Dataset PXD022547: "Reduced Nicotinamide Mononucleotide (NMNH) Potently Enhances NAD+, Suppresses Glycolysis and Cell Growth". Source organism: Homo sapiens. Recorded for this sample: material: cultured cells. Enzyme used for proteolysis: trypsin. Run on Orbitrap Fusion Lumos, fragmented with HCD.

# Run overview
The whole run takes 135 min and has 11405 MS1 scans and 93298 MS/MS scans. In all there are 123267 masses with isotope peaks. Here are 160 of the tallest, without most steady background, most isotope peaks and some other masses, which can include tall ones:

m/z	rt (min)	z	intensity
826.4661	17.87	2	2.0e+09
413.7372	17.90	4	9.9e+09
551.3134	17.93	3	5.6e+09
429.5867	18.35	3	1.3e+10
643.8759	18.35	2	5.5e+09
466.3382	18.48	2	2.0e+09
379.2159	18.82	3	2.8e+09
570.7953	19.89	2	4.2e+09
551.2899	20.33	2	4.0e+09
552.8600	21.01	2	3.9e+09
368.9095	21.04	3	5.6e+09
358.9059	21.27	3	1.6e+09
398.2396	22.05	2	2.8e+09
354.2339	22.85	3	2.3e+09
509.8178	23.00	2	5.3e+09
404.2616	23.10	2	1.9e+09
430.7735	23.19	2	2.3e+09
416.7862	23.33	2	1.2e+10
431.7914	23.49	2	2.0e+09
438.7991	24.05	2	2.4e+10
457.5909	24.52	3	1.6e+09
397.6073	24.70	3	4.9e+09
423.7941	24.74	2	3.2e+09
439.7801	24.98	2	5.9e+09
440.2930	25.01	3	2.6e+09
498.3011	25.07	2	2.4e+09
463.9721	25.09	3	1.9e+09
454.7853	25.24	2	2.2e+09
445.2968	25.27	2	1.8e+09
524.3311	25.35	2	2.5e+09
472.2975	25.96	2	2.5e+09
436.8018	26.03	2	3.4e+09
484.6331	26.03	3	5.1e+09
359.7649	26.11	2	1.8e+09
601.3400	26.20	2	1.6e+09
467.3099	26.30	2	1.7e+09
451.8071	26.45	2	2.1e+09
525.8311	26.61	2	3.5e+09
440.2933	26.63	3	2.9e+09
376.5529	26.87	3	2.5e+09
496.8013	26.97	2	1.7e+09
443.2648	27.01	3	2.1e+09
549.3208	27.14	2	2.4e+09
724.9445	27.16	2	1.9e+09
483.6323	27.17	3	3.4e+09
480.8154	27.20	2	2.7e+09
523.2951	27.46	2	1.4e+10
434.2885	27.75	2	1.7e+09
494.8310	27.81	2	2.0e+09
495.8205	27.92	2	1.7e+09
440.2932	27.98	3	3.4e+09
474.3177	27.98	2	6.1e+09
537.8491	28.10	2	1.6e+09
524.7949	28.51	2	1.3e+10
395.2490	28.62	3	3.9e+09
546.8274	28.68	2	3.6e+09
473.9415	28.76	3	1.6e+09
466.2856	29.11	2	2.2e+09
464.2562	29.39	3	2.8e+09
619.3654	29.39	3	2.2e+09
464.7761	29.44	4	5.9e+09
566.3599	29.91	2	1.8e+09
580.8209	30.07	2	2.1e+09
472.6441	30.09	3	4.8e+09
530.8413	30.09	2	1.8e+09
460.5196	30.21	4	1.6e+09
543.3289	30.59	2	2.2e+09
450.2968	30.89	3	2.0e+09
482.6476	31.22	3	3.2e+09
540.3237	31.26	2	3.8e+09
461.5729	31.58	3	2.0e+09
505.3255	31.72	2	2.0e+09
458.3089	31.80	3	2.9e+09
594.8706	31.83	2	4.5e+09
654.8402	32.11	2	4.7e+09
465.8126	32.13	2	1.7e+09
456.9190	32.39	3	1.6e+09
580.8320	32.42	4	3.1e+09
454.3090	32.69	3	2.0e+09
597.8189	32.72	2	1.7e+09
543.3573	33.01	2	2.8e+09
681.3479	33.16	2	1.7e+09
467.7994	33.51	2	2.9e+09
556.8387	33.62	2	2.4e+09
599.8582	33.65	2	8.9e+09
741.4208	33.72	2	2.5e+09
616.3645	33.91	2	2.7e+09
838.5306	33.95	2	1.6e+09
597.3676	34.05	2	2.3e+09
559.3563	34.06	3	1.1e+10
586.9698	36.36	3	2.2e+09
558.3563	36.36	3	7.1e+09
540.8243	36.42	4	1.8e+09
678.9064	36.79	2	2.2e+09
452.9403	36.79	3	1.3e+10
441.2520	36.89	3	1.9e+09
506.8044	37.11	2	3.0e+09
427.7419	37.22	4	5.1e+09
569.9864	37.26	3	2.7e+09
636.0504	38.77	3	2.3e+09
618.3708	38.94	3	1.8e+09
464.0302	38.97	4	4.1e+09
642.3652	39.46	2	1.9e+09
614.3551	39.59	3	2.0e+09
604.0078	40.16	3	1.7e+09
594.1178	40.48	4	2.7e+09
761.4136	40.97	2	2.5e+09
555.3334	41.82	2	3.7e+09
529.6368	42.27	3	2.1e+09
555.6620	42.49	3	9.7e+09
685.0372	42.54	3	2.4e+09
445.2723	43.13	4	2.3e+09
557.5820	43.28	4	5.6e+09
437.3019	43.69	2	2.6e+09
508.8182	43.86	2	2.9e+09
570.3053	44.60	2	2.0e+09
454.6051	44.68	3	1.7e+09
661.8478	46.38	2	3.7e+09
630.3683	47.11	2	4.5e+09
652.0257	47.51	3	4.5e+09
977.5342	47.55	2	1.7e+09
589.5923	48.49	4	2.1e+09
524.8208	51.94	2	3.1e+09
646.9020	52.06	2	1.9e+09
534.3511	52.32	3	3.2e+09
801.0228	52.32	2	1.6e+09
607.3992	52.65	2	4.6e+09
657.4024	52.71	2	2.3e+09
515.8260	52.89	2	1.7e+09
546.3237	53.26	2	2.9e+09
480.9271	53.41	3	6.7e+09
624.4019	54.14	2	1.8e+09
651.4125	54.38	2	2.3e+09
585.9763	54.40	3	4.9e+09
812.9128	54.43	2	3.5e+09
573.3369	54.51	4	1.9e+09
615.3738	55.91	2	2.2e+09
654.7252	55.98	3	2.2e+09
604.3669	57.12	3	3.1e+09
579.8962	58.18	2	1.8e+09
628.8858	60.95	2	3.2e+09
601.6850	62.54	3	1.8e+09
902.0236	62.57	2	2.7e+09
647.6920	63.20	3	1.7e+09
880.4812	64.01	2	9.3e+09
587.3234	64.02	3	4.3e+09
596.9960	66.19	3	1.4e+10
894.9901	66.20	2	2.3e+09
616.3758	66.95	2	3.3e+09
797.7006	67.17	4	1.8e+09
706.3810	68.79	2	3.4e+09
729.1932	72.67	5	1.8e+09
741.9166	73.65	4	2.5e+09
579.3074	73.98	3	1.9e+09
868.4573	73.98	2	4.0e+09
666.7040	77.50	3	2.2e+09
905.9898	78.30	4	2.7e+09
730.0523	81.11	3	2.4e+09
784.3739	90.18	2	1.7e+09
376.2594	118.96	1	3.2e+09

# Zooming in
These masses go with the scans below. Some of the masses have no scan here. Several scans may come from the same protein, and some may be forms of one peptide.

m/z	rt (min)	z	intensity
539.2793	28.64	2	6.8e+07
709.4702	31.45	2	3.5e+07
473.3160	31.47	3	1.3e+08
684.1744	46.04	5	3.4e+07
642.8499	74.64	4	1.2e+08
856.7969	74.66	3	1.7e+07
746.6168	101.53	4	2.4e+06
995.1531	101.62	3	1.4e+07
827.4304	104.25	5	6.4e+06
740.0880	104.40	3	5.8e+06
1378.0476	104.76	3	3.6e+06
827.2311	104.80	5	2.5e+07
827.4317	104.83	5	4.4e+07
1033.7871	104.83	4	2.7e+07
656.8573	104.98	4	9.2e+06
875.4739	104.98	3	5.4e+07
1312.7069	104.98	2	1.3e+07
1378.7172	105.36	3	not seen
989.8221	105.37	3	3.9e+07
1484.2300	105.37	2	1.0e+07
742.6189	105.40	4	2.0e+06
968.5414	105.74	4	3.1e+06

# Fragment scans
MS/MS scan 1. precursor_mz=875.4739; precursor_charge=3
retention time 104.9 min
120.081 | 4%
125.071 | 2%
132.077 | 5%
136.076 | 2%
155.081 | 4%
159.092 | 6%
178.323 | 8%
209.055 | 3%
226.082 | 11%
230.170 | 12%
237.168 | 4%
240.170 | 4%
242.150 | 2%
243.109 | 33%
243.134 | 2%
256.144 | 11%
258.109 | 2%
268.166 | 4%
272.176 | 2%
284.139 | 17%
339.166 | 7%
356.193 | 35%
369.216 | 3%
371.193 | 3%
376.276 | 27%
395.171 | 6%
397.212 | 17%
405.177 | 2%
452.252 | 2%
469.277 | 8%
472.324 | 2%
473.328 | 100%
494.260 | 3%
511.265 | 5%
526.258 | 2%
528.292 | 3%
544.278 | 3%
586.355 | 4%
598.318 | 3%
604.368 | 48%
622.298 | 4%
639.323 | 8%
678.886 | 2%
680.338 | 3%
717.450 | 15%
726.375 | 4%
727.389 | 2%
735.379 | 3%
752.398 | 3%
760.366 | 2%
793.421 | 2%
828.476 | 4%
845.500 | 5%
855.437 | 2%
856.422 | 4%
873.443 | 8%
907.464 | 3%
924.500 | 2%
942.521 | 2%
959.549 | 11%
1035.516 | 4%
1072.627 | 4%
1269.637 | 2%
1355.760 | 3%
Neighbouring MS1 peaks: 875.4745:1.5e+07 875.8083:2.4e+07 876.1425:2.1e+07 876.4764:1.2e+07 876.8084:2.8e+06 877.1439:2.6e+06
Match: NQLIEQFPGIEPWLNQIMPK[+229.1629]
Match confidence: 99%
Peak identities: 120.08 -> imm. F, 155.08 -> internal PG, 159.09 -> imm. W, 226.08 -> b2-17, 230.17 -> tag ion, 237.17 -> y2(2+), 242.15 -> internal QL, 243.11 -> b2, 243.13 -> internal IE, 256.14 -> internal PW-28, 258.11 -> internal EQ, 268.17 -> internal PGI, 284.14 -> internal PW, 339.17 -> b3-17, 356.19 -> b3, 371.19 -> internal IEQ, 376.28 -> y1, 405.18 -> internal EQF, 452.25 -> b4-17, 469.28 -> b4, 473.33 -> y2, 494.26 -> internal PGIEP, 511.27 -> internal PWLN, 586.36 -> y3-18, 598.32 -> b5, 604.37 -> y3, 639.32 -> internal PWLNQ, 680.34 -> internal PGIEPW, 717.45 -> y4, 726.38 -> b6, 828.48 -> y5-17, 845.50 -> y5, 855.44 -> b7-18, 856.42 -> b7-17, 873.44 -> b7, 942.52 -> y6-17, 959.55 -> y6, 1072.63 -> y7, 1269.64 -> b11, 1355.76 -> y9

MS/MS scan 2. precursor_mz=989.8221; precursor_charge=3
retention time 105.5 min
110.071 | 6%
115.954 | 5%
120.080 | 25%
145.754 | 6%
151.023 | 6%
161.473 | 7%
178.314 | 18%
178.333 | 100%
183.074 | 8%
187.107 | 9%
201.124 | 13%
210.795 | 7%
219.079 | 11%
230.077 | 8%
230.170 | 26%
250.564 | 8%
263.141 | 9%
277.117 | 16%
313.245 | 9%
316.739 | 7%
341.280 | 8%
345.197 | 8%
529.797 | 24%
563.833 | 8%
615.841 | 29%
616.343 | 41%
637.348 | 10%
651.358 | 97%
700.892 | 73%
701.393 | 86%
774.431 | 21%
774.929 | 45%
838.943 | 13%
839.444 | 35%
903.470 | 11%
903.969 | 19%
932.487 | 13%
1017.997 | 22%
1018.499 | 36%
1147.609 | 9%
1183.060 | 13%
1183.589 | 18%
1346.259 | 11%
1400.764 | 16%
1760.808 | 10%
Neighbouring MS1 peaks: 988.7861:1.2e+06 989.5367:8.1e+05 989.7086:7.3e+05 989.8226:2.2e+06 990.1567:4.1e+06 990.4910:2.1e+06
Match: [+229.1629]-DK[+229.1629]PSGDTAAVFEEGGDVDDLLDMI
Match confidence: 90%
Peak identities: 120.08 -> imm. F, 230.08 -> internal GGD, 230.17 -> tag ion, 263.14 -> y2, 345.20 -> b1, 529.80 -> b6(2+), 615.84 -> b8(2+), 616.34 -> b8(2+)+i, 651.36 -> b9(2+), 700.89 -> b10(2+), 701.39 -> b10(2+)+i, 774.43 -> b11(2+), 838.94 -> b12(2+), 903.47 -> b13(2+), 903.97 -> b13(2+)+i, 1018.00 -> b16(2+), 1018.50 -> b16(2+)+i, 1400.76 -> b10

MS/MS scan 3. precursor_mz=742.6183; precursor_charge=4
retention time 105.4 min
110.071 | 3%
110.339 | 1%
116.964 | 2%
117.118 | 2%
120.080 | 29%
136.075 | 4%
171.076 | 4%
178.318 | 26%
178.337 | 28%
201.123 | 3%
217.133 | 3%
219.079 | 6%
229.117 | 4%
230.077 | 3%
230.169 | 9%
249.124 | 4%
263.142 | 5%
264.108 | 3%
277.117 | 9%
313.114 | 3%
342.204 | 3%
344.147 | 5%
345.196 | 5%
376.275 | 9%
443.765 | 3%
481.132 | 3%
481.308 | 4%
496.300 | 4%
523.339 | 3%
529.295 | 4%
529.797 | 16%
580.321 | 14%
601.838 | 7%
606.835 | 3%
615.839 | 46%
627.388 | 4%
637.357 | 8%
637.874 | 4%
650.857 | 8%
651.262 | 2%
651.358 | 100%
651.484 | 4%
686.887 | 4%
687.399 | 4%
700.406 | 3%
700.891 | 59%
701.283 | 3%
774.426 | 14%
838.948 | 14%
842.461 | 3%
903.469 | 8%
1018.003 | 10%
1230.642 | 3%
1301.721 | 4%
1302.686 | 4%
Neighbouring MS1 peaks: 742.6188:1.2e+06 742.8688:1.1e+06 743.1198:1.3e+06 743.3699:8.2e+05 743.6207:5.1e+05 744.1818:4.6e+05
The same neutral mass as scan 2, at another charge and at about the same time. The peaks in common include scan 2's b8(2+), b9(2+), b10(2+), b11(2+), b12(2+), b13(2+), b16(2+) and y2.
Match: [+229.1629]-DK[+229.1629]PSGDTAAVFEEGGDVDDLLDMI
Match confidence: 90%
Peak identities: 120.08 -> imm. F, 201.12 -> internal DL-28, 229.12 -> internal DL, 230.08 -> internal GGD, 230.17 -> tag ion, 249.12 -> internal FE-28, 263.14 -> y2, 277.12 -> internal FE, 342.20 -> internal DLL, 344.15 -> internal DDL, 345.20 -> b1, 529.80 -> b6(2+), 580.32 -> b7(2+), 606.84 -> b8-18(2+), 615.84 -> b8(2+), 651.36 -> b9(2+), 700.89 -> b10(2+), 774.43 -> b11(2+), 838.95 -> b12(2+), 903.47 -> b13(2+), 1018.00 -> b16(2+)

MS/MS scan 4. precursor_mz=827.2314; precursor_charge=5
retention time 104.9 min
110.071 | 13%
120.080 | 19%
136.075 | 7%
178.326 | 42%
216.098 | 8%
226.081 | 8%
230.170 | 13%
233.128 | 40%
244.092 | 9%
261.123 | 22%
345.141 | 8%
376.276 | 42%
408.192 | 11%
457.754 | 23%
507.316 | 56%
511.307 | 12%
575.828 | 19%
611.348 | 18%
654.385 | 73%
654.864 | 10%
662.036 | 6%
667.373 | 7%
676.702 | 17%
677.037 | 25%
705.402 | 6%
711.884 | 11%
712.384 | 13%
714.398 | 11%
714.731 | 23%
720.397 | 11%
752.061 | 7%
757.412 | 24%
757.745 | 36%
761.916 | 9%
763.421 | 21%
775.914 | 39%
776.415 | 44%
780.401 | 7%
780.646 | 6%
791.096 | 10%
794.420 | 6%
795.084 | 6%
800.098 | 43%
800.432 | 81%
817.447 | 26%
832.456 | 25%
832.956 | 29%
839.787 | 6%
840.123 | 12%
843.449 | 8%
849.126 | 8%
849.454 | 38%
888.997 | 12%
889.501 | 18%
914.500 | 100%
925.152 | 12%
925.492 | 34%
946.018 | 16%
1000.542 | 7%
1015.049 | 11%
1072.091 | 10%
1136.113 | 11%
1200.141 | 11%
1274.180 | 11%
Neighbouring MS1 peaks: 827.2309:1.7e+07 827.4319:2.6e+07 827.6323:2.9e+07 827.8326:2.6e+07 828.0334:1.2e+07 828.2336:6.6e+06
Match: [+229.1629]-K[+229.1629]ASFEEASNQLINHIEQFLDTNETPYFMK[+229.1629]
Match confidence: 99%
Peak identities: 110.07 -> imm. H, 120.08 -> imm. F, 136.08 -> imm. Y, 216.10 -> internal TN, 226.08 -> internal NE-18, 230.17 -> tag ion, 233.13 -> internal PY-28, 244.09 -> internal NE, 261.12 -> internal PY, 345.14 -> internal TNE, 376.28 -> y1, 408.19 -> internal PYF, 457.75 -> y5(2+), 507.32 -> y2, 511.31 -> b5(2+), 575.83 -> b6(2+), 611.35 -> b7(2+), 654.39 -> y3, 654.86 -> b8(2+), 676.70 -> b14(3+), 677.04 -> b14(3+)+i, 711.88 -> b9(2+), 712.38 -> b9(2+)+i, 714.40 -> b15(3+), 714.73 -> b15(3+)+i, 757.41 -> b16(3+), 757.75 -> b16(3+)+i, 775.91 -> b10(2+), 776.42 -> b10(2+)+i, 800.10 -> b17(3+), 800.43 -> b17(3+)+i, 817.45 -> y4, 832.46 -> b11(2+), 832.96 -> b11(2+)+i, 849.13 -> b18(3+), 889.00 -> b12(2+), 889.50 -> b12(2+)+i, 914.50 -> y5, 925.15 -> b20(3+), 925.49 -> b20(3+)+i, 946.02 -> b13(2+)

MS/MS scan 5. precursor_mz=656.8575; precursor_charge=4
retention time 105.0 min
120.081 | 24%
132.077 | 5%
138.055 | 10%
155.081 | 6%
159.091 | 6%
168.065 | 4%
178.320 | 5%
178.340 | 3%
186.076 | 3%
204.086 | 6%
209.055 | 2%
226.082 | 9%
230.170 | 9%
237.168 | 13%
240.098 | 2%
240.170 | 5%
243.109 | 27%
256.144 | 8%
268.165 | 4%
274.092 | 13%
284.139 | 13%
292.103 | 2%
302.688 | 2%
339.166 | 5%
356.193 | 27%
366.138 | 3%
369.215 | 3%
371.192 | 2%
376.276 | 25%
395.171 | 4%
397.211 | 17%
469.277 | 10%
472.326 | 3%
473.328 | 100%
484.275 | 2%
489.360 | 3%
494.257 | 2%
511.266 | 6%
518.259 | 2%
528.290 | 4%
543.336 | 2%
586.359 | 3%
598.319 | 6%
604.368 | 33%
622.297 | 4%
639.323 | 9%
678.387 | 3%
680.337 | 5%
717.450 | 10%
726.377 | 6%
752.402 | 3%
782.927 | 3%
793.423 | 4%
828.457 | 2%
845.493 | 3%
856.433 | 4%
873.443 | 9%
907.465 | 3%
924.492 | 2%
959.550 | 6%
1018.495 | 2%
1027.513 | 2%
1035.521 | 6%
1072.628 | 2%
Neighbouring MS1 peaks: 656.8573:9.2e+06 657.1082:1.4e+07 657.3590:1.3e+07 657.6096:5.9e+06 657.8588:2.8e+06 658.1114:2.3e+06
Same neutral mass as scan 1, at another charge and at about the same time. Shared peaks include that scan's b7, y1, y2, y2(2+), y3, y4, y6 and y7.
Match: NQLIEQFPGIEPWLNQIMPK[+229.1629]
Match confidence: 99%
Peak identities: 120.08 -> imm. F, 155.08 -> internal PG, 159.09 -> imm. W, 226.08 -> b2-17, 230.17 -> tag ion, 237.17 -> y2(2+), 243.11 -> b2, 256.14 -> internal PW-28, 268.17 -> internal PGI, 284.14 -> internal PW, 302.69 -> y3(2+), 339.17 -> b3-17, 356.19 -> b3, 371.19 -> internal IEQ, 376.28 -> y1, 469.28 -> b4, 473.33 -> y2, 484.28 -> internal QLIE, 494.26 -> internal PGIEP, 511.27 -> internal PWLN, 518.26 -> internal IEQF, 586.36 -> y3-18, 598.32 -> b5, 604.37 -> y3, 639.32 -> internal PWLNQ, 678.39 -> y9(2+), 680.34 -> internal PGIEPW, 717.45 -> y4, 726.38 -> b6, 873.44 -> b7, 959.55 -> y6, 1027.51 -> b9, 1072.63 -> y7

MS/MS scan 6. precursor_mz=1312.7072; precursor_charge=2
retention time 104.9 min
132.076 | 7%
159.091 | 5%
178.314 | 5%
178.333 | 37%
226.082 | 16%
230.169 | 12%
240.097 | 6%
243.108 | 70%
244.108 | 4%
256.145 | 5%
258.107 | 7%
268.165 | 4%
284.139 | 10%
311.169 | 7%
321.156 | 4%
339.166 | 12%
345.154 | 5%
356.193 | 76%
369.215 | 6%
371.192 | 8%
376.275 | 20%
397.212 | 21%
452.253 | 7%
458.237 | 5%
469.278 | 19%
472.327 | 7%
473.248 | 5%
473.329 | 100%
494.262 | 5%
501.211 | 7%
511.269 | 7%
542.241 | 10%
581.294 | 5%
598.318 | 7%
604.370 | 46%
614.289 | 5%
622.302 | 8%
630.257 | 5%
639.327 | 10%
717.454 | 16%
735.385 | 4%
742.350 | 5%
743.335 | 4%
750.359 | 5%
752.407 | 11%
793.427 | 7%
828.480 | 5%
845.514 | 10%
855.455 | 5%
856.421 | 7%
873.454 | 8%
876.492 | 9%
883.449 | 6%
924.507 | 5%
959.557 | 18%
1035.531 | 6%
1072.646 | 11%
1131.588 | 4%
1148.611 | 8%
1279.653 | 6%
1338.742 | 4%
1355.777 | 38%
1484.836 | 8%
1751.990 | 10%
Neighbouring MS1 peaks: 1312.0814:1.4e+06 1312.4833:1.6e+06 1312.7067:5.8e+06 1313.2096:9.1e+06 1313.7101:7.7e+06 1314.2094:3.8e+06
Same neutral mass as scan 1, in a different charge state and at about the same time. Shared peaks include scan 1's y1, y2, y3, y4, y5, y6, y7 and y9.
Match: NQLIEQFPGIEPWLNQIMPK[+229.1629]
Match confidence: 99%
Peak identities: 159.09 -> imm. W, 226.08 -> b2-17, 230.17 -> tag ion, 240.10 -> internal EQ-18, 243.11 -> b2, 256.15 -> internal PW-28, 258.11 -> internal EQ, 268.17 -> internal PGI, 284.14 -> internal PW, 339.17 -> b3-17, 356.19 -> b3, 371.19 -> internal IEQ, 376.28 -> y1, 397.21 -> internal PGIE, 452.25 -> b4-17, 469.28 -> b4, 473.33 -> y2, 494.26 -> internal PGIEP, 511.27 -> internal PWLN, 581.29 -> b5-17, 598.32 -> b5, 604.37 -> y3, 639.33 -> internal PWLNQ, 717.45 -> y4, 752.41 -> internal PWLNQI, 828.48 -> y5-17, 845.51 -> y5, 856.42 -> b7-17, 873.45 -> b7, 876.49 -> y13(2+), 959.56 -> y6, 1072.65 -> y7, 1338.74 -> y9-17, 1355.78 -> y9, 1484.84 -> y10, 1751.99 -> y13

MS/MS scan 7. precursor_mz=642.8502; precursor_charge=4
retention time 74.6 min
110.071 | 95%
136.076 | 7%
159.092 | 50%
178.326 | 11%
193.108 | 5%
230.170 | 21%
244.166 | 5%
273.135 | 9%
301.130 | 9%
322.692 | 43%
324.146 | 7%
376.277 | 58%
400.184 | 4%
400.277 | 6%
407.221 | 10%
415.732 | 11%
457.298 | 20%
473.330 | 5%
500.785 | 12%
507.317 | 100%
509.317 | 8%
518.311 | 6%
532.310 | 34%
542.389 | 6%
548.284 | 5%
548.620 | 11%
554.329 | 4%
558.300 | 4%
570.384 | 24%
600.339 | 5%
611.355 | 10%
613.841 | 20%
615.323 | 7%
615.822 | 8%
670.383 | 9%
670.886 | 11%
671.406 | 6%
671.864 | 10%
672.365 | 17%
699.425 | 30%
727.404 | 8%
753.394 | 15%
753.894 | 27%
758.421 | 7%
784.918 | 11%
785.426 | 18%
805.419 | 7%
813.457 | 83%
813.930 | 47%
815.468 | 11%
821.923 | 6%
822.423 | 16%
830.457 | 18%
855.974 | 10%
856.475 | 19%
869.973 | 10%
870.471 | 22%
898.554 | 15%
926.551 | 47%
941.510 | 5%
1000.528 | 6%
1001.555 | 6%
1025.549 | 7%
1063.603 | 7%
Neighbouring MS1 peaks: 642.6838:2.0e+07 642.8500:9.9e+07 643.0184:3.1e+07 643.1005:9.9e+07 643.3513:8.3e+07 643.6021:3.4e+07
Match: [+229.1629]-GIGIENIHYLNDGLWHMK[+229.1629]
Match confidence: 99%
Peak identities: 110.07 -> imm. H, 136.08 -> imm. Y, 159.09 -> imm. W, 230.17 -> tag ion, 273.14 -> internal HY-28, 301.13 -> internal HY, 322.69 -> y3(2+), 324.15 -> internal WH, 376.28 -> y1, 400.18 -> internal LNDG, 400.28 -> b2, 407.22 -> y4-17(2+), 415.73 -> y4(2+), 457.30 -> b3, 500.79 -> y6(2+), 507.32 -> y2, 532.31 -> b8(2+), 542.39 -> a4, 548.28 -> y11(3+), 558.30 -> y7(2+), 570.38 -> b4, 613.84 -> b9(2+), 615.32 -> y8(2+), 615.82 -> y8(2+)+i, 670.38 -> b10(2+), 670.89 -> b10(2+)+i, 671.86 -> y9(2+), 699.43 -> b5, 727.40 -> b11(2+), 753.39 -> y10(2+), 784.92 -> b12(2+), 785.43 -> b12(2+)+i, 821.92 -> y11(2+), 830.46 -> y4, 869.97 -> b14(2+), 898.55 -> a7, 926.55 -> b7, 1063.60 -> b8

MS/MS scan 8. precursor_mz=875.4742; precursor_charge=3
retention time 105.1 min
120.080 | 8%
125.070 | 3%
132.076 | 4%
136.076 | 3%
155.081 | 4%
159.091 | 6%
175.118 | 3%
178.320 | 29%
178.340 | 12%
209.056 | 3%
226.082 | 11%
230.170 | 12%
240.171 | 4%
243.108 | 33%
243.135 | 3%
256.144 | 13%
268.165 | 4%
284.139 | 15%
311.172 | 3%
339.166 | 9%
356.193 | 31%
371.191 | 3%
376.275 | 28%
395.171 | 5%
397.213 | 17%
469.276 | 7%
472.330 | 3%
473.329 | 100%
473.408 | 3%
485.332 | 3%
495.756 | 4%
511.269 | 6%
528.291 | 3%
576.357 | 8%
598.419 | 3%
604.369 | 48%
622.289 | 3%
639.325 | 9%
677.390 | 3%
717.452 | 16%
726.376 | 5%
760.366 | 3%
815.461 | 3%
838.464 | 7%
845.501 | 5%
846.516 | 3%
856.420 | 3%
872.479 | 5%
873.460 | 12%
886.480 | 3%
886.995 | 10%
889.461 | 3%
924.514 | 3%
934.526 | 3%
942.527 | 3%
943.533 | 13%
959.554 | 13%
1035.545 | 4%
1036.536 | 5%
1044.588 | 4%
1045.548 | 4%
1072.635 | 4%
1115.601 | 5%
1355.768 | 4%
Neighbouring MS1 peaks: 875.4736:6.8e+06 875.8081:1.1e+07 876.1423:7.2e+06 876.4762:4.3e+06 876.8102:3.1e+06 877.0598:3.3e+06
The same neutral mass as scan 5, at another charge and at about the same time. Recurring here: scan 5's b4, b6, y1, y2, y3, y4, y6 and y7.
Match: NQLIEQFPGIEPWLNQIMPK[+229.1629]
Match confidence: 99%
Peak identities: 120.08 -> imm. F, 155.08 -> internal PG, 159.09 -> imm. W, 226.08 -> b2-17, 230.17 -> tag ion, 243.11 -> b2, 243.14 -> internal IE, 256.14 -> internal PW-28, 268.17 -> internal PGI, 284.14 -> internal PW, 339.17 -> b3-17, 356.19 -> b3, 371.19 -> internal IEQ, 376.28 -> y1, 469.28 -> b4, 473.33 -> y2, 511.27 -> internal PWLN, 604.37 -> y3, 639.33 -> internal PWLNQ, 717.45 -> y4, 726.38 -> b6, 856.42 -> b7-17, 942.53 -> y6-17, 959.55 -> y6, 1072.64 -> y7, 1355.77 -> y9

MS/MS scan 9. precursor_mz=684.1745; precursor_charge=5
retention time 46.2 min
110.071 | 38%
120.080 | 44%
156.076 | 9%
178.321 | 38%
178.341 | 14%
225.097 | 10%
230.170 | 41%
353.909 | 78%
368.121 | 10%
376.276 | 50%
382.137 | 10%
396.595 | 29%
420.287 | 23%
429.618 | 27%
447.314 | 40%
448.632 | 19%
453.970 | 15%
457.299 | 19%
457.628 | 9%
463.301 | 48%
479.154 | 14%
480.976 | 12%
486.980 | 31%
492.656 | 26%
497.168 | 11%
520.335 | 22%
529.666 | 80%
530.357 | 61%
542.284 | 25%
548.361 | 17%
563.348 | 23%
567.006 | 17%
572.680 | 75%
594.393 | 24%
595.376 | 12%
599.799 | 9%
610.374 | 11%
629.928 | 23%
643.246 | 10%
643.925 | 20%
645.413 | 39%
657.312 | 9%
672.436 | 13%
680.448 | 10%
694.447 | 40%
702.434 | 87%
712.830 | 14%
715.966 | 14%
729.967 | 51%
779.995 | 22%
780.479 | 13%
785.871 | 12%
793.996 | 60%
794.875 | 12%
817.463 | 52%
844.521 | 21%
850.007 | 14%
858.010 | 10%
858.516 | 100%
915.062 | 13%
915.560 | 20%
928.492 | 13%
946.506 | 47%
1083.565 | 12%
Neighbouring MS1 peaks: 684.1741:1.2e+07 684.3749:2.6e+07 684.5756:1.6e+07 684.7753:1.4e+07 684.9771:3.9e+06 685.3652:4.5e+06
Match: [+229.1629]-K[+229.1629]K[+229.1629]DQVTAQEIFQDN[+0.9840]HEDGPTAK[+229.1629]
Match confidence: 90%
Peak identities: 110.07 -> imm. H, 120.08 -> imm. F, 230.17 -> tag ion, 353.91 -> b3(3+), 368.12 -> internal DN[+0.9840]H, 376.28 -> y1, 382.14 -> internal N[+0.9840]HE, 396.60 -> b4(3+), 429.62 -> b5(3+), 447.31 -> y2, 463.30 -> b6(3+), 486.98 -> b7(3+), 529.67 -> b8(3+), 530.36 -> b3(2+), 542.28 -> y8(2+), 548.36 -> y3, 572.68 -> b9(3+), 594.39 -> b4(2+), 599.80 -> y9(2+), 610.37 -> b10(3+), 643.93 -> b5(2+), 645.41 -> y4, 657.31 -> y10(2+), 694.45 -> b6(2+), 702.43 -> y5, 712.83 -> y11-17(2+), 729.97 -> b7(2+), 785.87 -> y12-18(2+), 794.00 -> b8(2+), 794.88 -> y12(2+), 817.46 -> y6, 850.01 -> b9-17(2+), 858.52 -> b9(2+), 915.06 -> b10(2+), 915.56 -> b10(2+)+i, 928.49 -> y7-18, 946.51 -> y7, 1083.57 -> y8

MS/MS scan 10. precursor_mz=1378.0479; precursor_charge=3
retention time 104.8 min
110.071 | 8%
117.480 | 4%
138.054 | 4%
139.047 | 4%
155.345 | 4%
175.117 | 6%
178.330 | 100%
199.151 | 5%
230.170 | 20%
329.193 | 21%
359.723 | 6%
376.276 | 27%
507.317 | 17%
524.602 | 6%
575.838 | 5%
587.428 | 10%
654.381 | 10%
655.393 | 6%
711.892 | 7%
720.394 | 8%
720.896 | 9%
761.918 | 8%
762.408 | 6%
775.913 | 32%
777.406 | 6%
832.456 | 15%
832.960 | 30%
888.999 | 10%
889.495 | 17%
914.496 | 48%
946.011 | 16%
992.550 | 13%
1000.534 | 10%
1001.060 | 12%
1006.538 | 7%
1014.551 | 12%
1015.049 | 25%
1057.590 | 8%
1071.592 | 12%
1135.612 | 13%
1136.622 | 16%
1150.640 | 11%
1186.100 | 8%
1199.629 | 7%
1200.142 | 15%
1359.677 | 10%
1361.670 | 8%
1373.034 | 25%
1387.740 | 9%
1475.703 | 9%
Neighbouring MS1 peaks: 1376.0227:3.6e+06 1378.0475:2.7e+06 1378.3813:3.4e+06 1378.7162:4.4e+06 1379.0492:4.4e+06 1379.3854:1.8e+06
Same neutral mass as scan 4, in a different charge state and at about the same time. Recurring here: scan 4's b10(2+), b11(2+), b12(2+), b13(2+), y1, y2, y3 and y5.
Match: [+229.1629]-K[+229.1629]ASFEEASNQLINHIEQFLDTNETPYFMK[+229.1629]
Match confidence: 99%
Peak identities: 110.07 -> imm. H, 230.17 -> tag ion, 376.28 -> y1, 507.32 -> y2, 575.84 -> b6(2+), 587.43 -> b1, 654.38 -> y3, 711.89 -> b9(2+), 775.91 -> b10(2+), 832.46 -> b11(2+), 889.00 -> b12(2+), 889.50 -> b12(2+)+i, 914.50 -> y5, 946.01 -> b13(2+), 1014.55 -> b14(2+), 1015.05 -> b14(2+)+i, 1135.61 -> b16(2+), 1150.64 -> b6, 1199.63 -> b17(2+), 1359.68 -> y9

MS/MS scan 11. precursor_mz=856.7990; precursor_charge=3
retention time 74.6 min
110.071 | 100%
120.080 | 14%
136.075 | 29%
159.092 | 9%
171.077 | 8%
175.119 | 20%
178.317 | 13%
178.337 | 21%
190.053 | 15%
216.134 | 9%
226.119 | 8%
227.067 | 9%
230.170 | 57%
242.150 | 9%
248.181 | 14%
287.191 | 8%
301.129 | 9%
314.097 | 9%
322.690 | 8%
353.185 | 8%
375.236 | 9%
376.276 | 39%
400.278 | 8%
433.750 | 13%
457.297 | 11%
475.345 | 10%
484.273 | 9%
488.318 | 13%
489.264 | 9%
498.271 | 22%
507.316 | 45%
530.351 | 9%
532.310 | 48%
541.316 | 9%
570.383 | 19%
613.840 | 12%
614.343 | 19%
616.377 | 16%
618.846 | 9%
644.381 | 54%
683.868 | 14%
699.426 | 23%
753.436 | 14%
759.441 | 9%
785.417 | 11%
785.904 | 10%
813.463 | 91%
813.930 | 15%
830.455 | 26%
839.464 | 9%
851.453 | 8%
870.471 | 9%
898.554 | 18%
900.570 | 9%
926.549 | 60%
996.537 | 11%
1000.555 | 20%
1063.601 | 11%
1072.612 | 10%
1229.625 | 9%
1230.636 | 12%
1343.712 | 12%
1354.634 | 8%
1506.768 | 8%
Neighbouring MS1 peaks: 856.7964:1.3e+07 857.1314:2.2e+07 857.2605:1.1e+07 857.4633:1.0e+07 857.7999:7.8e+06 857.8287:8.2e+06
Same neutral mass as scan 7, at another charge and at about the same time. Shared peaks include that scan's b7, b8, b8(2+), b9(2+), y1, y2, y3(2+) and y4.
Match: [+229.1629]-GIGIENIHYLNDGLWHMK[+229.1629]
Match confidence: 99%
Peak identities: 110.07 -> imm. H, 136.08 -> imm. Y, 159.09 -> imm. W, 230.17 -> tag ion, 287.19 -> b1, 301.13 -> internal HY, 322.69 -> y3(2+), 376.28 -> y1, 400.28 -> b2, 457.30 -> b3, 507.32 -> y2, 532.31 -> b8(2+), 570.38 -> b4, 613.84 -> b9(2+), 644.38 -> y3, 699.43 -> b5, 813.46 -> b6, 830.46 -> y4, 898.55 -> a7, 926.55 -> b7, 1000.56 -> y6, 1063.60 -> b8, 1229.63 -> y8, 1230.64 -> y8+i

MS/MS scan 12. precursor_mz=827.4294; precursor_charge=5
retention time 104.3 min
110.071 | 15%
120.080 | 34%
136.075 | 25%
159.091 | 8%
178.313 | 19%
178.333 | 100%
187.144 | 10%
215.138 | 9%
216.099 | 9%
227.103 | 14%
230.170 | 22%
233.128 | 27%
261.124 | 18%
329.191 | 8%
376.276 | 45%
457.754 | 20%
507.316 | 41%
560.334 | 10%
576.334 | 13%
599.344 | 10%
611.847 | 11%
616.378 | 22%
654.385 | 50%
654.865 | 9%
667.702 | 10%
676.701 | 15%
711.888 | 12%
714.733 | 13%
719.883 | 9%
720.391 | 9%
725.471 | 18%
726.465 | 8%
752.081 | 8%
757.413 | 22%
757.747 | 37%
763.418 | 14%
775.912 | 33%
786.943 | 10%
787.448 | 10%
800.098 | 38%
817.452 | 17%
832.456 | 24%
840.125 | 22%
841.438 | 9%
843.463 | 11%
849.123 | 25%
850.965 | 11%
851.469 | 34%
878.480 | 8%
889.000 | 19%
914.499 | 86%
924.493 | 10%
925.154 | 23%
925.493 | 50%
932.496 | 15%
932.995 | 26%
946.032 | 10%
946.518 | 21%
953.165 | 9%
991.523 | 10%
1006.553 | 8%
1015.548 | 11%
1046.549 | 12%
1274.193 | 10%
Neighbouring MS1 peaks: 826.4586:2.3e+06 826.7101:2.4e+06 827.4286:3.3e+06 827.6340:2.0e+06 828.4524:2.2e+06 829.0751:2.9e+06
Compared with scan 10, the neutral mass is about 0.99 Da heavier. Shared peaks include that scan's b9(2+), b10(2+), b11(2+), b12(2+), y1, y2, y3 and y5. Moved by the same mass, divided by the ion's charge: scan 10's b13(2+) to 946.52.
Match: [+229.1629]-K[+229.1629]ASFEEASNQLIN[+0.9840]HIEQFLDTNETPYFMK[+229.1629]
Match confidence: 50%
Alternative assignments: [+229.1629]-K[+229.1629]ASFEEASNQLINHIEQFLDTNETPYFMK[+229.1629] picked at isotope +1, probability 25%; [+229.1629]-K[+229.1629]ASFEEASNQLINHIEQFLDTN[+0.9840]ETPYFMK[+229.1629], probability 10%
Peak identities under the best match: 110.07 -> imm. H, 120.08 -> imm. F, 136.08 -> imm. Y, 216.10 -> internal TN, 230.17 -> tag ion, 233.13 -> internal PY-28, 261.12 -> internal PY, 376.28 -> y1, 457.75 -> y5(2+), 507.32 -> y2, 654.39 -> y3, 654.87 -> b8(2+), 711.89 -> b9(2+), 714.73 -> b15(3+), 757.75 -> b16(3+), 775.91 -> b10(2+), 817.45 -> y4, 832.46 -> b11(2+), 889.00 -> b12(2+), 914.50 -> y5, 925.49 -> b20(3+), 946.52 -> b13(2+), 1015.55 -> y6

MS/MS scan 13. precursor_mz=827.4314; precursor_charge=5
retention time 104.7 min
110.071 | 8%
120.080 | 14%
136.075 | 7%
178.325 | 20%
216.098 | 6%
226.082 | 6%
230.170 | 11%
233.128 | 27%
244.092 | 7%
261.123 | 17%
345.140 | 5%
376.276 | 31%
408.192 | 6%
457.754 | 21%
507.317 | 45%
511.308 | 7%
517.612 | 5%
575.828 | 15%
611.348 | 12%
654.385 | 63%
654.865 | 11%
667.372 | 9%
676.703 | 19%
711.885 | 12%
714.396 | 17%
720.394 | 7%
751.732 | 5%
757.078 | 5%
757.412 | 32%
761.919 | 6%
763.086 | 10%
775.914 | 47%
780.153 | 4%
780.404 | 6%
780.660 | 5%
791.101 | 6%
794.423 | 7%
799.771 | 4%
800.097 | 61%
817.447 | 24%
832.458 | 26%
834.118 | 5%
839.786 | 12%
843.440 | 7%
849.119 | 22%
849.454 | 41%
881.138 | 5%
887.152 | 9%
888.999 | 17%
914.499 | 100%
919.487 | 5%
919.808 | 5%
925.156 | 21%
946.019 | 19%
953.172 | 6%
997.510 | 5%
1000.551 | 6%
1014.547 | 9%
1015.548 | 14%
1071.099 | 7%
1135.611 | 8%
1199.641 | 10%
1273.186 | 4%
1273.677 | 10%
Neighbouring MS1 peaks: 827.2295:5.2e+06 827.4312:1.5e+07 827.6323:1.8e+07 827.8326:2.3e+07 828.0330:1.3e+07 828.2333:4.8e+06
Match: [+229.1629]-K[+229.1629]ASFEEASNQLINHIEQFLDTNETPYFMK[+229.1629] picked at isotope +1
Match confidence: 98%
Peak identities: 110.07 -> imm. H, 120.08 -> imm. F, 136.08 -> imm. Y, 216.10 -> internal TN, 226.08 -> internal NE-18, 230.17 -> tag ion, 233.13 -> internal PY-28, 244.09 -> internal NE, 261.12 -> internal PY, 345.14 -> internal TNE, 376.28 -> y1, 408.19 -> internal PYF, 457.75 -> y5(2+), 507.32 -> y2, 511.31 -> b5(2+), 575.83 -> b6(2+), 611.35 -> b7(2+), 654.39 -> y3, 654.87 -> b8(2+), 676.70 -> b14(3+), 711.89 -> b9(2+), 714.40 -> b15(3+), 757.41 -> b16(3+), 775.91 -> b10(2+), 800.10 -> b17(3+), 817.45 -> y4, 832.46 -> b11(2+), 849.12 -> b18(3+), 849.45 -> b18(3+)+i, 889.00 -> b12(2+), 914.50 -> y5, 925.16 -> b20(3+), 946.02 -> b13(2+), 1014.55 -> b14(2+), 1015.55 -> y6, 1071.10 -> b15(2+), 1135.61 -> b16(2+), 1199.64 -> b17(2+), 1273.19 -> b18(2+), 1273.68 -> b18(2+)+i

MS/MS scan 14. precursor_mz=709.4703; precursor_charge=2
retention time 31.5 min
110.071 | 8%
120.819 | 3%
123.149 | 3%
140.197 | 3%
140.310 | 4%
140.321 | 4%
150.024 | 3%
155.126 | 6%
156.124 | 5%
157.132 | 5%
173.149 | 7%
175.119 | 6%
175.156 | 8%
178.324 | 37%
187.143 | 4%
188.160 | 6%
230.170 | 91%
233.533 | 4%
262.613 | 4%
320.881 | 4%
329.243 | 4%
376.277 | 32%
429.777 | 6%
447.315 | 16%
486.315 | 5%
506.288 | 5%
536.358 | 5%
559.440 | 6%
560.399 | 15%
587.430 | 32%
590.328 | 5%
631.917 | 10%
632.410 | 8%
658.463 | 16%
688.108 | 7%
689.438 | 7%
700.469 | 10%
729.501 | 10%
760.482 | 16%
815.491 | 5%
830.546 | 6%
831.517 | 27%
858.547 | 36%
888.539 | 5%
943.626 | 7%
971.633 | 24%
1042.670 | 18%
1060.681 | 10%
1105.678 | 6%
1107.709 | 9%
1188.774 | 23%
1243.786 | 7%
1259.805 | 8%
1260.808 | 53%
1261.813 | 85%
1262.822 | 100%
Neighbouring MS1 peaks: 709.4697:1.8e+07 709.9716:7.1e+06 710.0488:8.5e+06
Match: [+229.1629]-K[+229.1629]AAELAK[+229.1629]
Match confidence: 98%
Peak identities: 230.17 -> tag ion, 376.28 -> y1, 429.78 -> b4(2+), 447.32 -> y2, 486.32 -> b5(2+), 559.44 -> a1, 560.40 -> y3, 587.43 -> b1, 658.46 -> b2, 689.44 -> y4, 700.47 -> prec-18(2+), 729.50 -> b3, 760.48 -> y5, 830.55 -> a4, 831.52 -> y6, 858.55 -> b4, 971.63 -> b5, 1042.67 -> b6

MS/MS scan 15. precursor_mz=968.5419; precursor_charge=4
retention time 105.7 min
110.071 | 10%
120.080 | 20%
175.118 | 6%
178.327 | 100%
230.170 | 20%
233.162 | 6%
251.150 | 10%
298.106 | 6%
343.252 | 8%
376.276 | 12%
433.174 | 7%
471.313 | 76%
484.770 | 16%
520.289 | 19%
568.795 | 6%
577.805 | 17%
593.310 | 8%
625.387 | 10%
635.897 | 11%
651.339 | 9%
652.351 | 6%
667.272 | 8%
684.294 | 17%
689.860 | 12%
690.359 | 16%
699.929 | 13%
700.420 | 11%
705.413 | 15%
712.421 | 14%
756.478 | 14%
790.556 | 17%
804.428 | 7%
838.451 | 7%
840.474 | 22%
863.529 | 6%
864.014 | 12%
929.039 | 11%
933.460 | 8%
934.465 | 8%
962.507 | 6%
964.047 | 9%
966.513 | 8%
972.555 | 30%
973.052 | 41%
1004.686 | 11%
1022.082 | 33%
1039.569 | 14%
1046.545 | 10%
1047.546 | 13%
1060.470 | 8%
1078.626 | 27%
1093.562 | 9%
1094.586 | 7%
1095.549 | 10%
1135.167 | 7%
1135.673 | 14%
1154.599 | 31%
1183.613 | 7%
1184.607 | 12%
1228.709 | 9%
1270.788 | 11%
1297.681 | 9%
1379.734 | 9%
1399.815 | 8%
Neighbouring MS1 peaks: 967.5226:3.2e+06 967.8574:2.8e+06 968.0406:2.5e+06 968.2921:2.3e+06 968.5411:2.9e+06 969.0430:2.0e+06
Match: [+229.1629]-IQPGSQQADFLDALIVSMDVIQHETIGK[+229.1629]K[+229.1629] picked at isotope +2
Match confidence: 99%
Peak identities: 110.07 -> imm. H, 120.08 -> imm. F, 230.17 -> tag ion, 343.25 -> b1, 376.28 -> y1, 433.17 -> internal VSMD, 471.31 -> b2, 625.39 -> b4, 635.90 -> y7(2+), 699.93 -> y8(2+), 712.42 -> b5, 756.48 -> y9(2+), 790.56 -> y3, 840.47 -> b6, 863.53 -> y11(2+), 929.04 -> y12(2+), 964.05 -> y13-17(2+), 972.56 -> y13(2+), 973.05 -> y13(2+)+i, 1004.69 -> y5, 1022.08 -> y14(2+), 1039.57 -> b8, 1078.63 -> y15(2+), 1135.17 -> y16(2+), 1135.67 -> y16(2+)+i, 1154.60 -> b9, 1270.79 -> y7

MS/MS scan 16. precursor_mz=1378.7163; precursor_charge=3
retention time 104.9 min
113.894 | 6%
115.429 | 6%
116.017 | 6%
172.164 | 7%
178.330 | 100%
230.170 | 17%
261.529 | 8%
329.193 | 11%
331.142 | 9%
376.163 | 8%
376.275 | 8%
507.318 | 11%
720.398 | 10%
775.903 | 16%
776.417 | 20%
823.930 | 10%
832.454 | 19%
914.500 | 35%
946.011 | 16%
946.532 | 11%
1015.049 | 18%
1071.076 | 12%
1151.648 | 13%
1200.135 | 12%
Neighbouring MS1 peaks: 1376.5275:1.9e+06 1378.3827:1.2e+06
Match: [+229.1629]-K[+229.1629]ASFEEASNQLINHIEQFLDTNETPYFMK[+229.1629] picked at isotope +2
Match confidence: 90%
Peak identities: 230.17 -> tag ion, 376.28 -> y1, 507.32 -> y2, 775.90 -> b10(2+), 823.93 -> b11-17(2+), 832.45 -> b11(2+), 914.50 -> y5, 946.01 -> b13(2+), 1071.08 -> b15(2+)

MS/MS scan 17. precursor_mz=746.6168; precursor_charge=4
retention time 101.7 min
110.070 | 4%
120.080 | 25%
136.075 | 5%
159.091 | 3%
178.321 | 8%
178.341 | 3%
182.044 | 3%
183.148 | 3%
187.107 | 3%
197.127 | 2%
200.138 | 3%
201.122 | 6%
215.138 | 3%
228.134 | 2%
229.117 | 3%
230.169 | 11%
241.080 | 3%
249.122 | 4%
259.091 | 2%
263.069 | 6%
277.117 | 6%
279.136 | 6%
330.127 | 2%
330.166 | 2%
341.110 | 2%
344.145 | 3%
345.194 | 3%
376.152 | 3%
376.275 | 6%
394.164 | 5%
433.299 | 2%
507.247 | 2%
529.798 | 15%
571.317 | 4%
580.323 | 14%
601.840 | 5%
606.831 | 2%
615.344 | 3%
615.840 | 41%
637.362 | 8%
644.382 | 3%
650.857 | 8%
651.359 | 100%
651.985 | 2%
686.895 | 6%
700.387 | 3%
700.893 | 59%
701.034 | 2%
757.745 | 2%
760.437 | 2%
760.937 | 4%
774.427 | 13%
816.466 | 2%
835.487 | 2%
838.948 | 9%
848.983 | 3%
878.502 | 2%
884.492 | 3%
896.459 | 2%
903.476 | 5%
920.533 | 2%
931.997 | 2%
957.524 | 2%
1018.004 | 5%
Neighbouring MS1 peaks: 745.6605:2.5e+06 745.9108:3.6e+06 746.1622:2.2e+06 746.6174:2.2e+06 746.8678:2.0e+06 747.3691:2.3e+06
Against scan 2, the neutral mass is about 15.99 Da heavier. The peaks in common include scan 2's b6(2+), b8(2+), b9(2+), b10(2+), b11(2+), b12(2+), b13(2+) and b16(2+). Shifted by that mass: that scan's y2 to 279.14.
Match: [+229.1629]-DK[+229.1629]PSGDTAAVFEEGGDVDDLLDM[+15.9949]I
Match confidence: 99%
Peak identities: 120.08 -> imm. F, 201.12 -> internal DL-28, 215.14 -> y2-64, 229.12 -> internal DL, 230.17 -> tag ion, 241.08 -> internal EE-18, 249.12 -> internal FE-28, 259.09 -> internal EE, 263.07 -> internal DM[+15.9949], 277.12 -> internal FE, 279.14 -> y2, 330.17 -> y3-64, 344.15 -> internal DDL, 345.19 -> b1, 376.15 -> y3-18, 394.16 -> y3, 507.25 -> y4, 529.80 -> b6(2+), 571.32 -> b7-18(2+), 580.32 -> b7(2+), 606.83 -> b8-18(2+), 615.84 -> b8(2+), 651.36 -> b9(2+), 700.89 -> b10(2+), 774.43 -> b11(2+), 838.95 -> b12(2+), 903.48 -> b13(2+), 1018.00 -> b16(2+)

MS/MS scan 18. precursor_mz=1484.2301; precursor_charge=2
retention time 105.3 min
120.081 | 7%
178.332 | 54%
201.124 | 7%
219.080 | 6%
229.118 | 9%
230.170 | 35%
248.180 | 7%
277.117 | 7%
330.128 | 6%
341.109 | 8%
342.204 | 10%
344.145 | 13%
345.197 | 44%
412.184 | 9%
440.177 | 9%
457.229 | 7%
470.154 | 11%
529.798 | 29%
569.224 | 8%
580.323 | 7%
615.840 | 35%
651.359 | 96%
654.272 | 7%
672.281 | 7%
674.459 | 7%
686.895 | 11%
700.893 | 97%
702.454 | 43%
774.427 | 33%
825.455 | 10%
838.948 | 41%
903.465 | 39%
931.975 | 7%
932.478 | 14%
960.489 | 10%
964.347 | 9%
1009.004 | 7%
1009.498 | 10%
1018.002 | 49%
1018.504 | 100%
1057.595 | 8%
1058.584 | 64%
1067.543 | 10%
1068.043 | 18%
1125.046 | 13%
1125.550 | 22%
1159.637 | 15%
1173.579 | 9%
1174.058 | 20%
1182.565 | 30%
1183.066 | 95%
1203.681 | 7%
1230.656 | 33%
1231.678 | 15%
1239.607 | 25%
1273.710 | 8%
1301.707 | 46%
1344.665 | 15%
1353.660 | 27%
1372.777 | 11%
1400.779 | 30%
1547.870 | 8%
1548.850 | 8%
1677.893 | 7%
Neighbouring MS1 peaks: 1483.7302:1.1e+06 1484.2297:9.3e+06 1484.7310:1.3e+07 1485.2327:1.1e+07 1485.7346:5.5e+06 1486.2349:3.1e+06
The same neutral mass as scan 2, at another charge and at about the same time. Recurring here: that scan's b1, b10, b12(2+), b13(2+) and b16(2+).
Match: [+229.1629]-DK[+229.1629]PSGDTAAVFEEGGDVDDLLDMI
Match confidence: 99%
Peak identities: 120.08 -> imm. F, 230.17 -> tag ion, 330.13 -> internal DVD, 342.20 -> internal DLL, 344.15 -> internal DDL, 345.20 -> b1, 457.23 -> internal DDLL, 674.46 -> a2, 702.45 -> b2, 838.95 -> b12(2+), 903.47 -> b13(2+), 931.98 -> b14(2+), 932.48 -> b14(2+)+i, 960.49 -> b15(2+), 1009.00 -> b16-18(2+), 1009.50 -> b16-17(2+), 1018.00 -> b16(2+), 1018.50 -> b16(2+)+i, 1058.58 -> b6, 1067.54 -> b17(2+), 1068.04 -> b17(2+)+i, 1125.05 -> b18(2+), 1125.55 -> b18(2+)+i, 1159.64 -> b7, 1174.06 -> b19-17(2+), 1182.57 -> b19(2+), 1230.66 -> b8, 1273.71 -> a9, 1301.71 -> b9, 1344.67 -> b22-17(2+), 1372.78 -> a10, 1400.78 -> b10

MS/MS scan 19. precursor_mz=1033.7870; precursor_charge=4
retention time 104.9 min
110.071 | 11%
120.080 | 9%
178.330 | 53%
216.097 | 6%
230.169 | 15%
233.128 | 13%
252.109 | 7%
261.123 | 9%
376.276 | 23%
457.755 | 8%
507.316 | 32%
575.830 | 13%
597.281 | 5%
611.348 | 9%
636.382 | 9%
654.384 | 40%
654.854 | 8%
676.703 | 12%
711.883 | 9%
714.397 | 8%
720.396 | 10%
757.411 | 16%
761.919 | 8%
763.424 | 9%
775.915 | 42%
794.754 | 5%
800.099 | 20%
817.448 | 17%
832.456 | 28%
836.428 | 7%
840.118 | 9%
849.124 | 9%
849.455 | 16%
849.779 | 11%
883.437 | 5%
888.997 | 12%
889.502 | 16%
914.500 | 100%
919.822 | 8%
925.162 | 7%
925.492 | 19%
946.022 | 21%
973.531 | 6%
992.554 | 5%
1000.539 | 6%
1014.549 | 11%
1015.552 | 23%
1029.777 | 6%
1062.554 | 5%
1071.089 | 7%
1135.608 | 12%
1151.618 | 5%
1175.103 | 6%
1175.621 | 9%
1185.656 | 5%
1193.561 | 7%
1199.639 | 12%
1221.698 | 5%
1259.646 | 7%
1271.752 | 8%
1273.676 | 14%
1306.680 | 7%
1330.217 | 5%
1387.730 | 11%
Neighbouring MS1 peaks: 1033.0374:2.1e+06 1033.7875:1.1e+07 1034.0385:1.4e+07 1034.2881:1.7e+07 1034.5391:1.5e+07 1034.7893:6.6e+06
Same neutral mass as scan 4, at another charge and at about the same time. Recurring here: that scan's b18(3+), b20(3+), y1, y2, y3, y4, y5 and y5(2+).
Match: [+229.1629]-K[+229.1629]ASFEEASNQLINHIEQFLDTNETPYFMK[+229.1629]
Match confidence: 99%
Peak identities: 110.07 -> imm. H, 120.08 -> imm. F, 216.10 -> internal TN, 230.17 -> tag ion, 233.13 -> internal PY-28, 252.11 -> internal NH, 261.12 -> internal PY, 376.28 -> y1, 457.76 -> y5(2+), 507.32 -> y2, 575.83 -> b6(2+), 611.35 -> b7(2+), 654.38 -> y3, 676.70 -> b14(3+), 711.88 -> b9(2+), 714.40 -> b15(3+), 757.41 -> b16(3+), 775.92 -> b10(2+), 800.10 -> b17(3+), 817.45 -> y4, 832.46 -> b11(2+), 849.12 -> b18(3+), 849.46 -> b18(3+)+i, 889.00 -> b12(2+), 889.50 -> b12(2+)+i, 914.50 -> y5, 925.16 -> b20(3+), 925.49 -> b20(3+)+i, 946.02 -> b13(2+), 1014.55 -> b14(2+), 1015.55 -> y6, 1071.09 -> b15(2+), 1135.61 -> b16(2+), 1199.64 -> b17(2+), 1221.70 -> b7

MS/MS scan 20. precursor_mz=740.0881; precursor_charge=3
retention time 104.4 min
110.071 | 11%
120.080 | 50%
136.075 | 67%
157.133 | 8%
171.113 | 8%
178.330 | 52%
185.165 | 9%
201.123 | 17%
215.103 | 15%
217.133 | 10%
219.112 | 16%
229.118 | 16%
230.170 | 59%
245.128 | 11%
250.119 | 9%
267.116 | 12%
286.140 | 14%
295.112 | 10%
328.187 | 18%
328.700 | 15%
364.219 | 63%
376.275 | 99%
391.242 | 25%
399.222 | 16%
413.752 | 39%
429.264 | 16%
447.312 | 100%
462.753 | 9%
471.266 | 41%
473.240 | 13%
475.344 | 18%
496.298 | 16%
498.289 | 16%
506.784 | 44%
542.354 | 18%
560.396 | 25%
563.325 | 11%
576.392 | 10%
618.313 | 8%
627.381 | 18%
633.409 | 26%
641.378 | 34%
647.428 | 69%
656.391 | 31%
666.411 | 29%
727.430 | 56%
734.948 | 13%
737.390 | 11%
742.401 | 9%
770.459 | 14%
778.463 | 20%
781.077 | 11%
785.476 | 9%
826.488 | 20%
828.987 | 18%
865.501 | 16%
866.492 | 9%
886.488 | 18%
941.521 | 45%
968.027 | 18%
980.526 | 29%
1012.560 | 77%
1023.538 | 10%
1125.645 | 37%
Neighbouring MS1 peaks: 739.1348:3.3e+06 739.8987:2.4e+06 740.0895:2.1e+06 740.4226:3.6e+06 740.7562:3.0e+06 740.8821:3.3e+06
Match: [+229.1629]-AQLNAVDALIDSMSLAK[+229.1629]
Match confidence: 99%
Peak identities: 171.11 -> internal AV, 201.12 -> internal SL, 215.10 -> internal VD, 229.12 -> internal ID, 230.17 -> tag ion, 286.14 -> internal AVD, 376.28 -> y1, 399.22 -> internal VDAL, 429.26 -> b2, 447.31 -> y2, 542.35 -> b3, 560.40 -> y3, 647.43 -> y4, 656.39 -> b4, 727.43 -> b5, 778.46 -> y5, 865.50 -> y6, 886.49 -> y15-18(2+), 941.52 -> b7, 980.53 -> y7, 1012.56 -> b8, 1125.65 -> b9

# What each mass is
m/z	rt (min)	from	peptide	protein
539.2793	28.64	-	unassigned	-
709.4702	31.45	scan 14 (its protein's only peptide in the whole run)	[+229.1629]-K[+229.1629]AAELAK[+229.1629]	NDUFB7 (rests on one peptide)
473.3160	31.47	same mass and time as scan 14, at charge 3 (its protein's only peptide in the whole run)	[+229.1629]-K[+229.1629]AAELAK[+229.1629]	NDUFB7 (rests on one peptide)
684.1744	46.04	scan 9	[+229.1629]-K[+229.1629]K[+229.1629]DQVTAQEIFQDN[+0.9840]HEDGPTAK[+229.1629]	XRCC5
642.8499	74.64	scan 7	[+229.1629]-GIGIENIHYLNDGLWHMK[+229.1629]	MCTS1 (or a close relative)
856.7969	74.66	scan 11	[+229.1629]-GIGIENIHYLNDGLWHMK[+229.1629]	MCTS1 (or a close relative)
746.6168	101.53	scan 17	[+229.1629]-DK[+229.1629]PSGDTAAVFEEGGDVDDLLDM[+15.9949]I	XRCC5
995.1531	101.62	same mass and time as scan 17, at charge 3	[+229.1629]-DK[+229.1629]PSGDTAAVFEEGGDVDDLLDM[+15.9949]I	XRCC5
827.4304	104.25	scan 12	[+229.1629]-K[+229.1629]ASFEEASNQLIN[+0.9840]HIEQFLDTNETPYFMK[+229.1629] (modification uncertain)	XRCC5
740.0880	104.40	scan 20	[+229.1629]-AQLNAVDALIDSMSLAK[+229.1629]	XRCC5
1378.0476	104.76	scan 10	[+229.1629]-K[+229.1629]ASFEEASNQLINHIEQFLDTNETPYFMK[+229.1629]	XRCC5
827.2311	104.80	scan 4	[+229.1629]-K[+229.1629]ASFEEASNQLINHIEQFLDTNETPYFMK[+229.1629]	XRCC5
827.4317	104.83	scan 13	[+229.1629]-K[+229.1629]ASFEEASNQLINHIEQFLDTNETPYFMK[+229.1629] picked at isotope +1	XRCC5
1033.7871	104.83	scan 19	[+229.1629]-K[+229.1629]ASFEEASNQLINHIEQFLDTNETPYFMK[+229.1629]	XRCC5
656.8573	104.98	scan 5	NQLIEQFPGIEPWLNQIMPK[+229.1629]	MCTS1
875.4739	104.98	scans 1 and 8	NQLIEQFPGIEPWLNQIMPK[+229.1629]	MCTS1
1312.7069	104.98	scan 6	NQLIEQFPGIEPWLNQIMPK[+229.1629]	MCTS1
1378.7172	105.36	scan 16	[+229.1629]-K[+229.1629]ASFEEASNQLINHIEQFLDTNETPYFMK[+229.1629] picked at isotope +2	XRCC5
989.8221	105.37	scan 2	[+229.1629]-DK[+229.1629]PSGDTAAVFEEGGDVDDLLDMI	XRCC5
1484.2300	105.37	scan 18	[+229.1629]-DK[+229.1629]PSGDTAAVFEEGGDVDDLLDMI	XRCC5
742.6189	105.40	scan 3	[+229.1629]-DK[+229.1629]PSGDTAAVFEEGGDVDDLLDMI	XRCC5
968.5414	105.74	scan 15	[+229.1629]-IQPGSQQADFLDALIVSMDVIQHETIGK[+229.1629]K[+229.1629] picked at isotope +2	XRCC5

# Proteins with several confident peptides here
- Scans 1, 5, 6, 7, 8 and 11: 2 peptides of Malignant T-cell-amplified sequence 1 (MCTS1, Q9ULC4). These scans cover residues 27-46 and 161-178 of its 181 residues. 1 of the peptides could also come from a close relative.
- Scans 2, 3, 4, 9, 10, 12, 13, 15, 16, 17, 18, 19 and 20: 5 peptides of X-ray repair cross-complementing protein 5 (XRCC5, P13010). These scans cover residues 98-126, 449-465, 544-565, 606-634 and 709-732 of its 732 residues.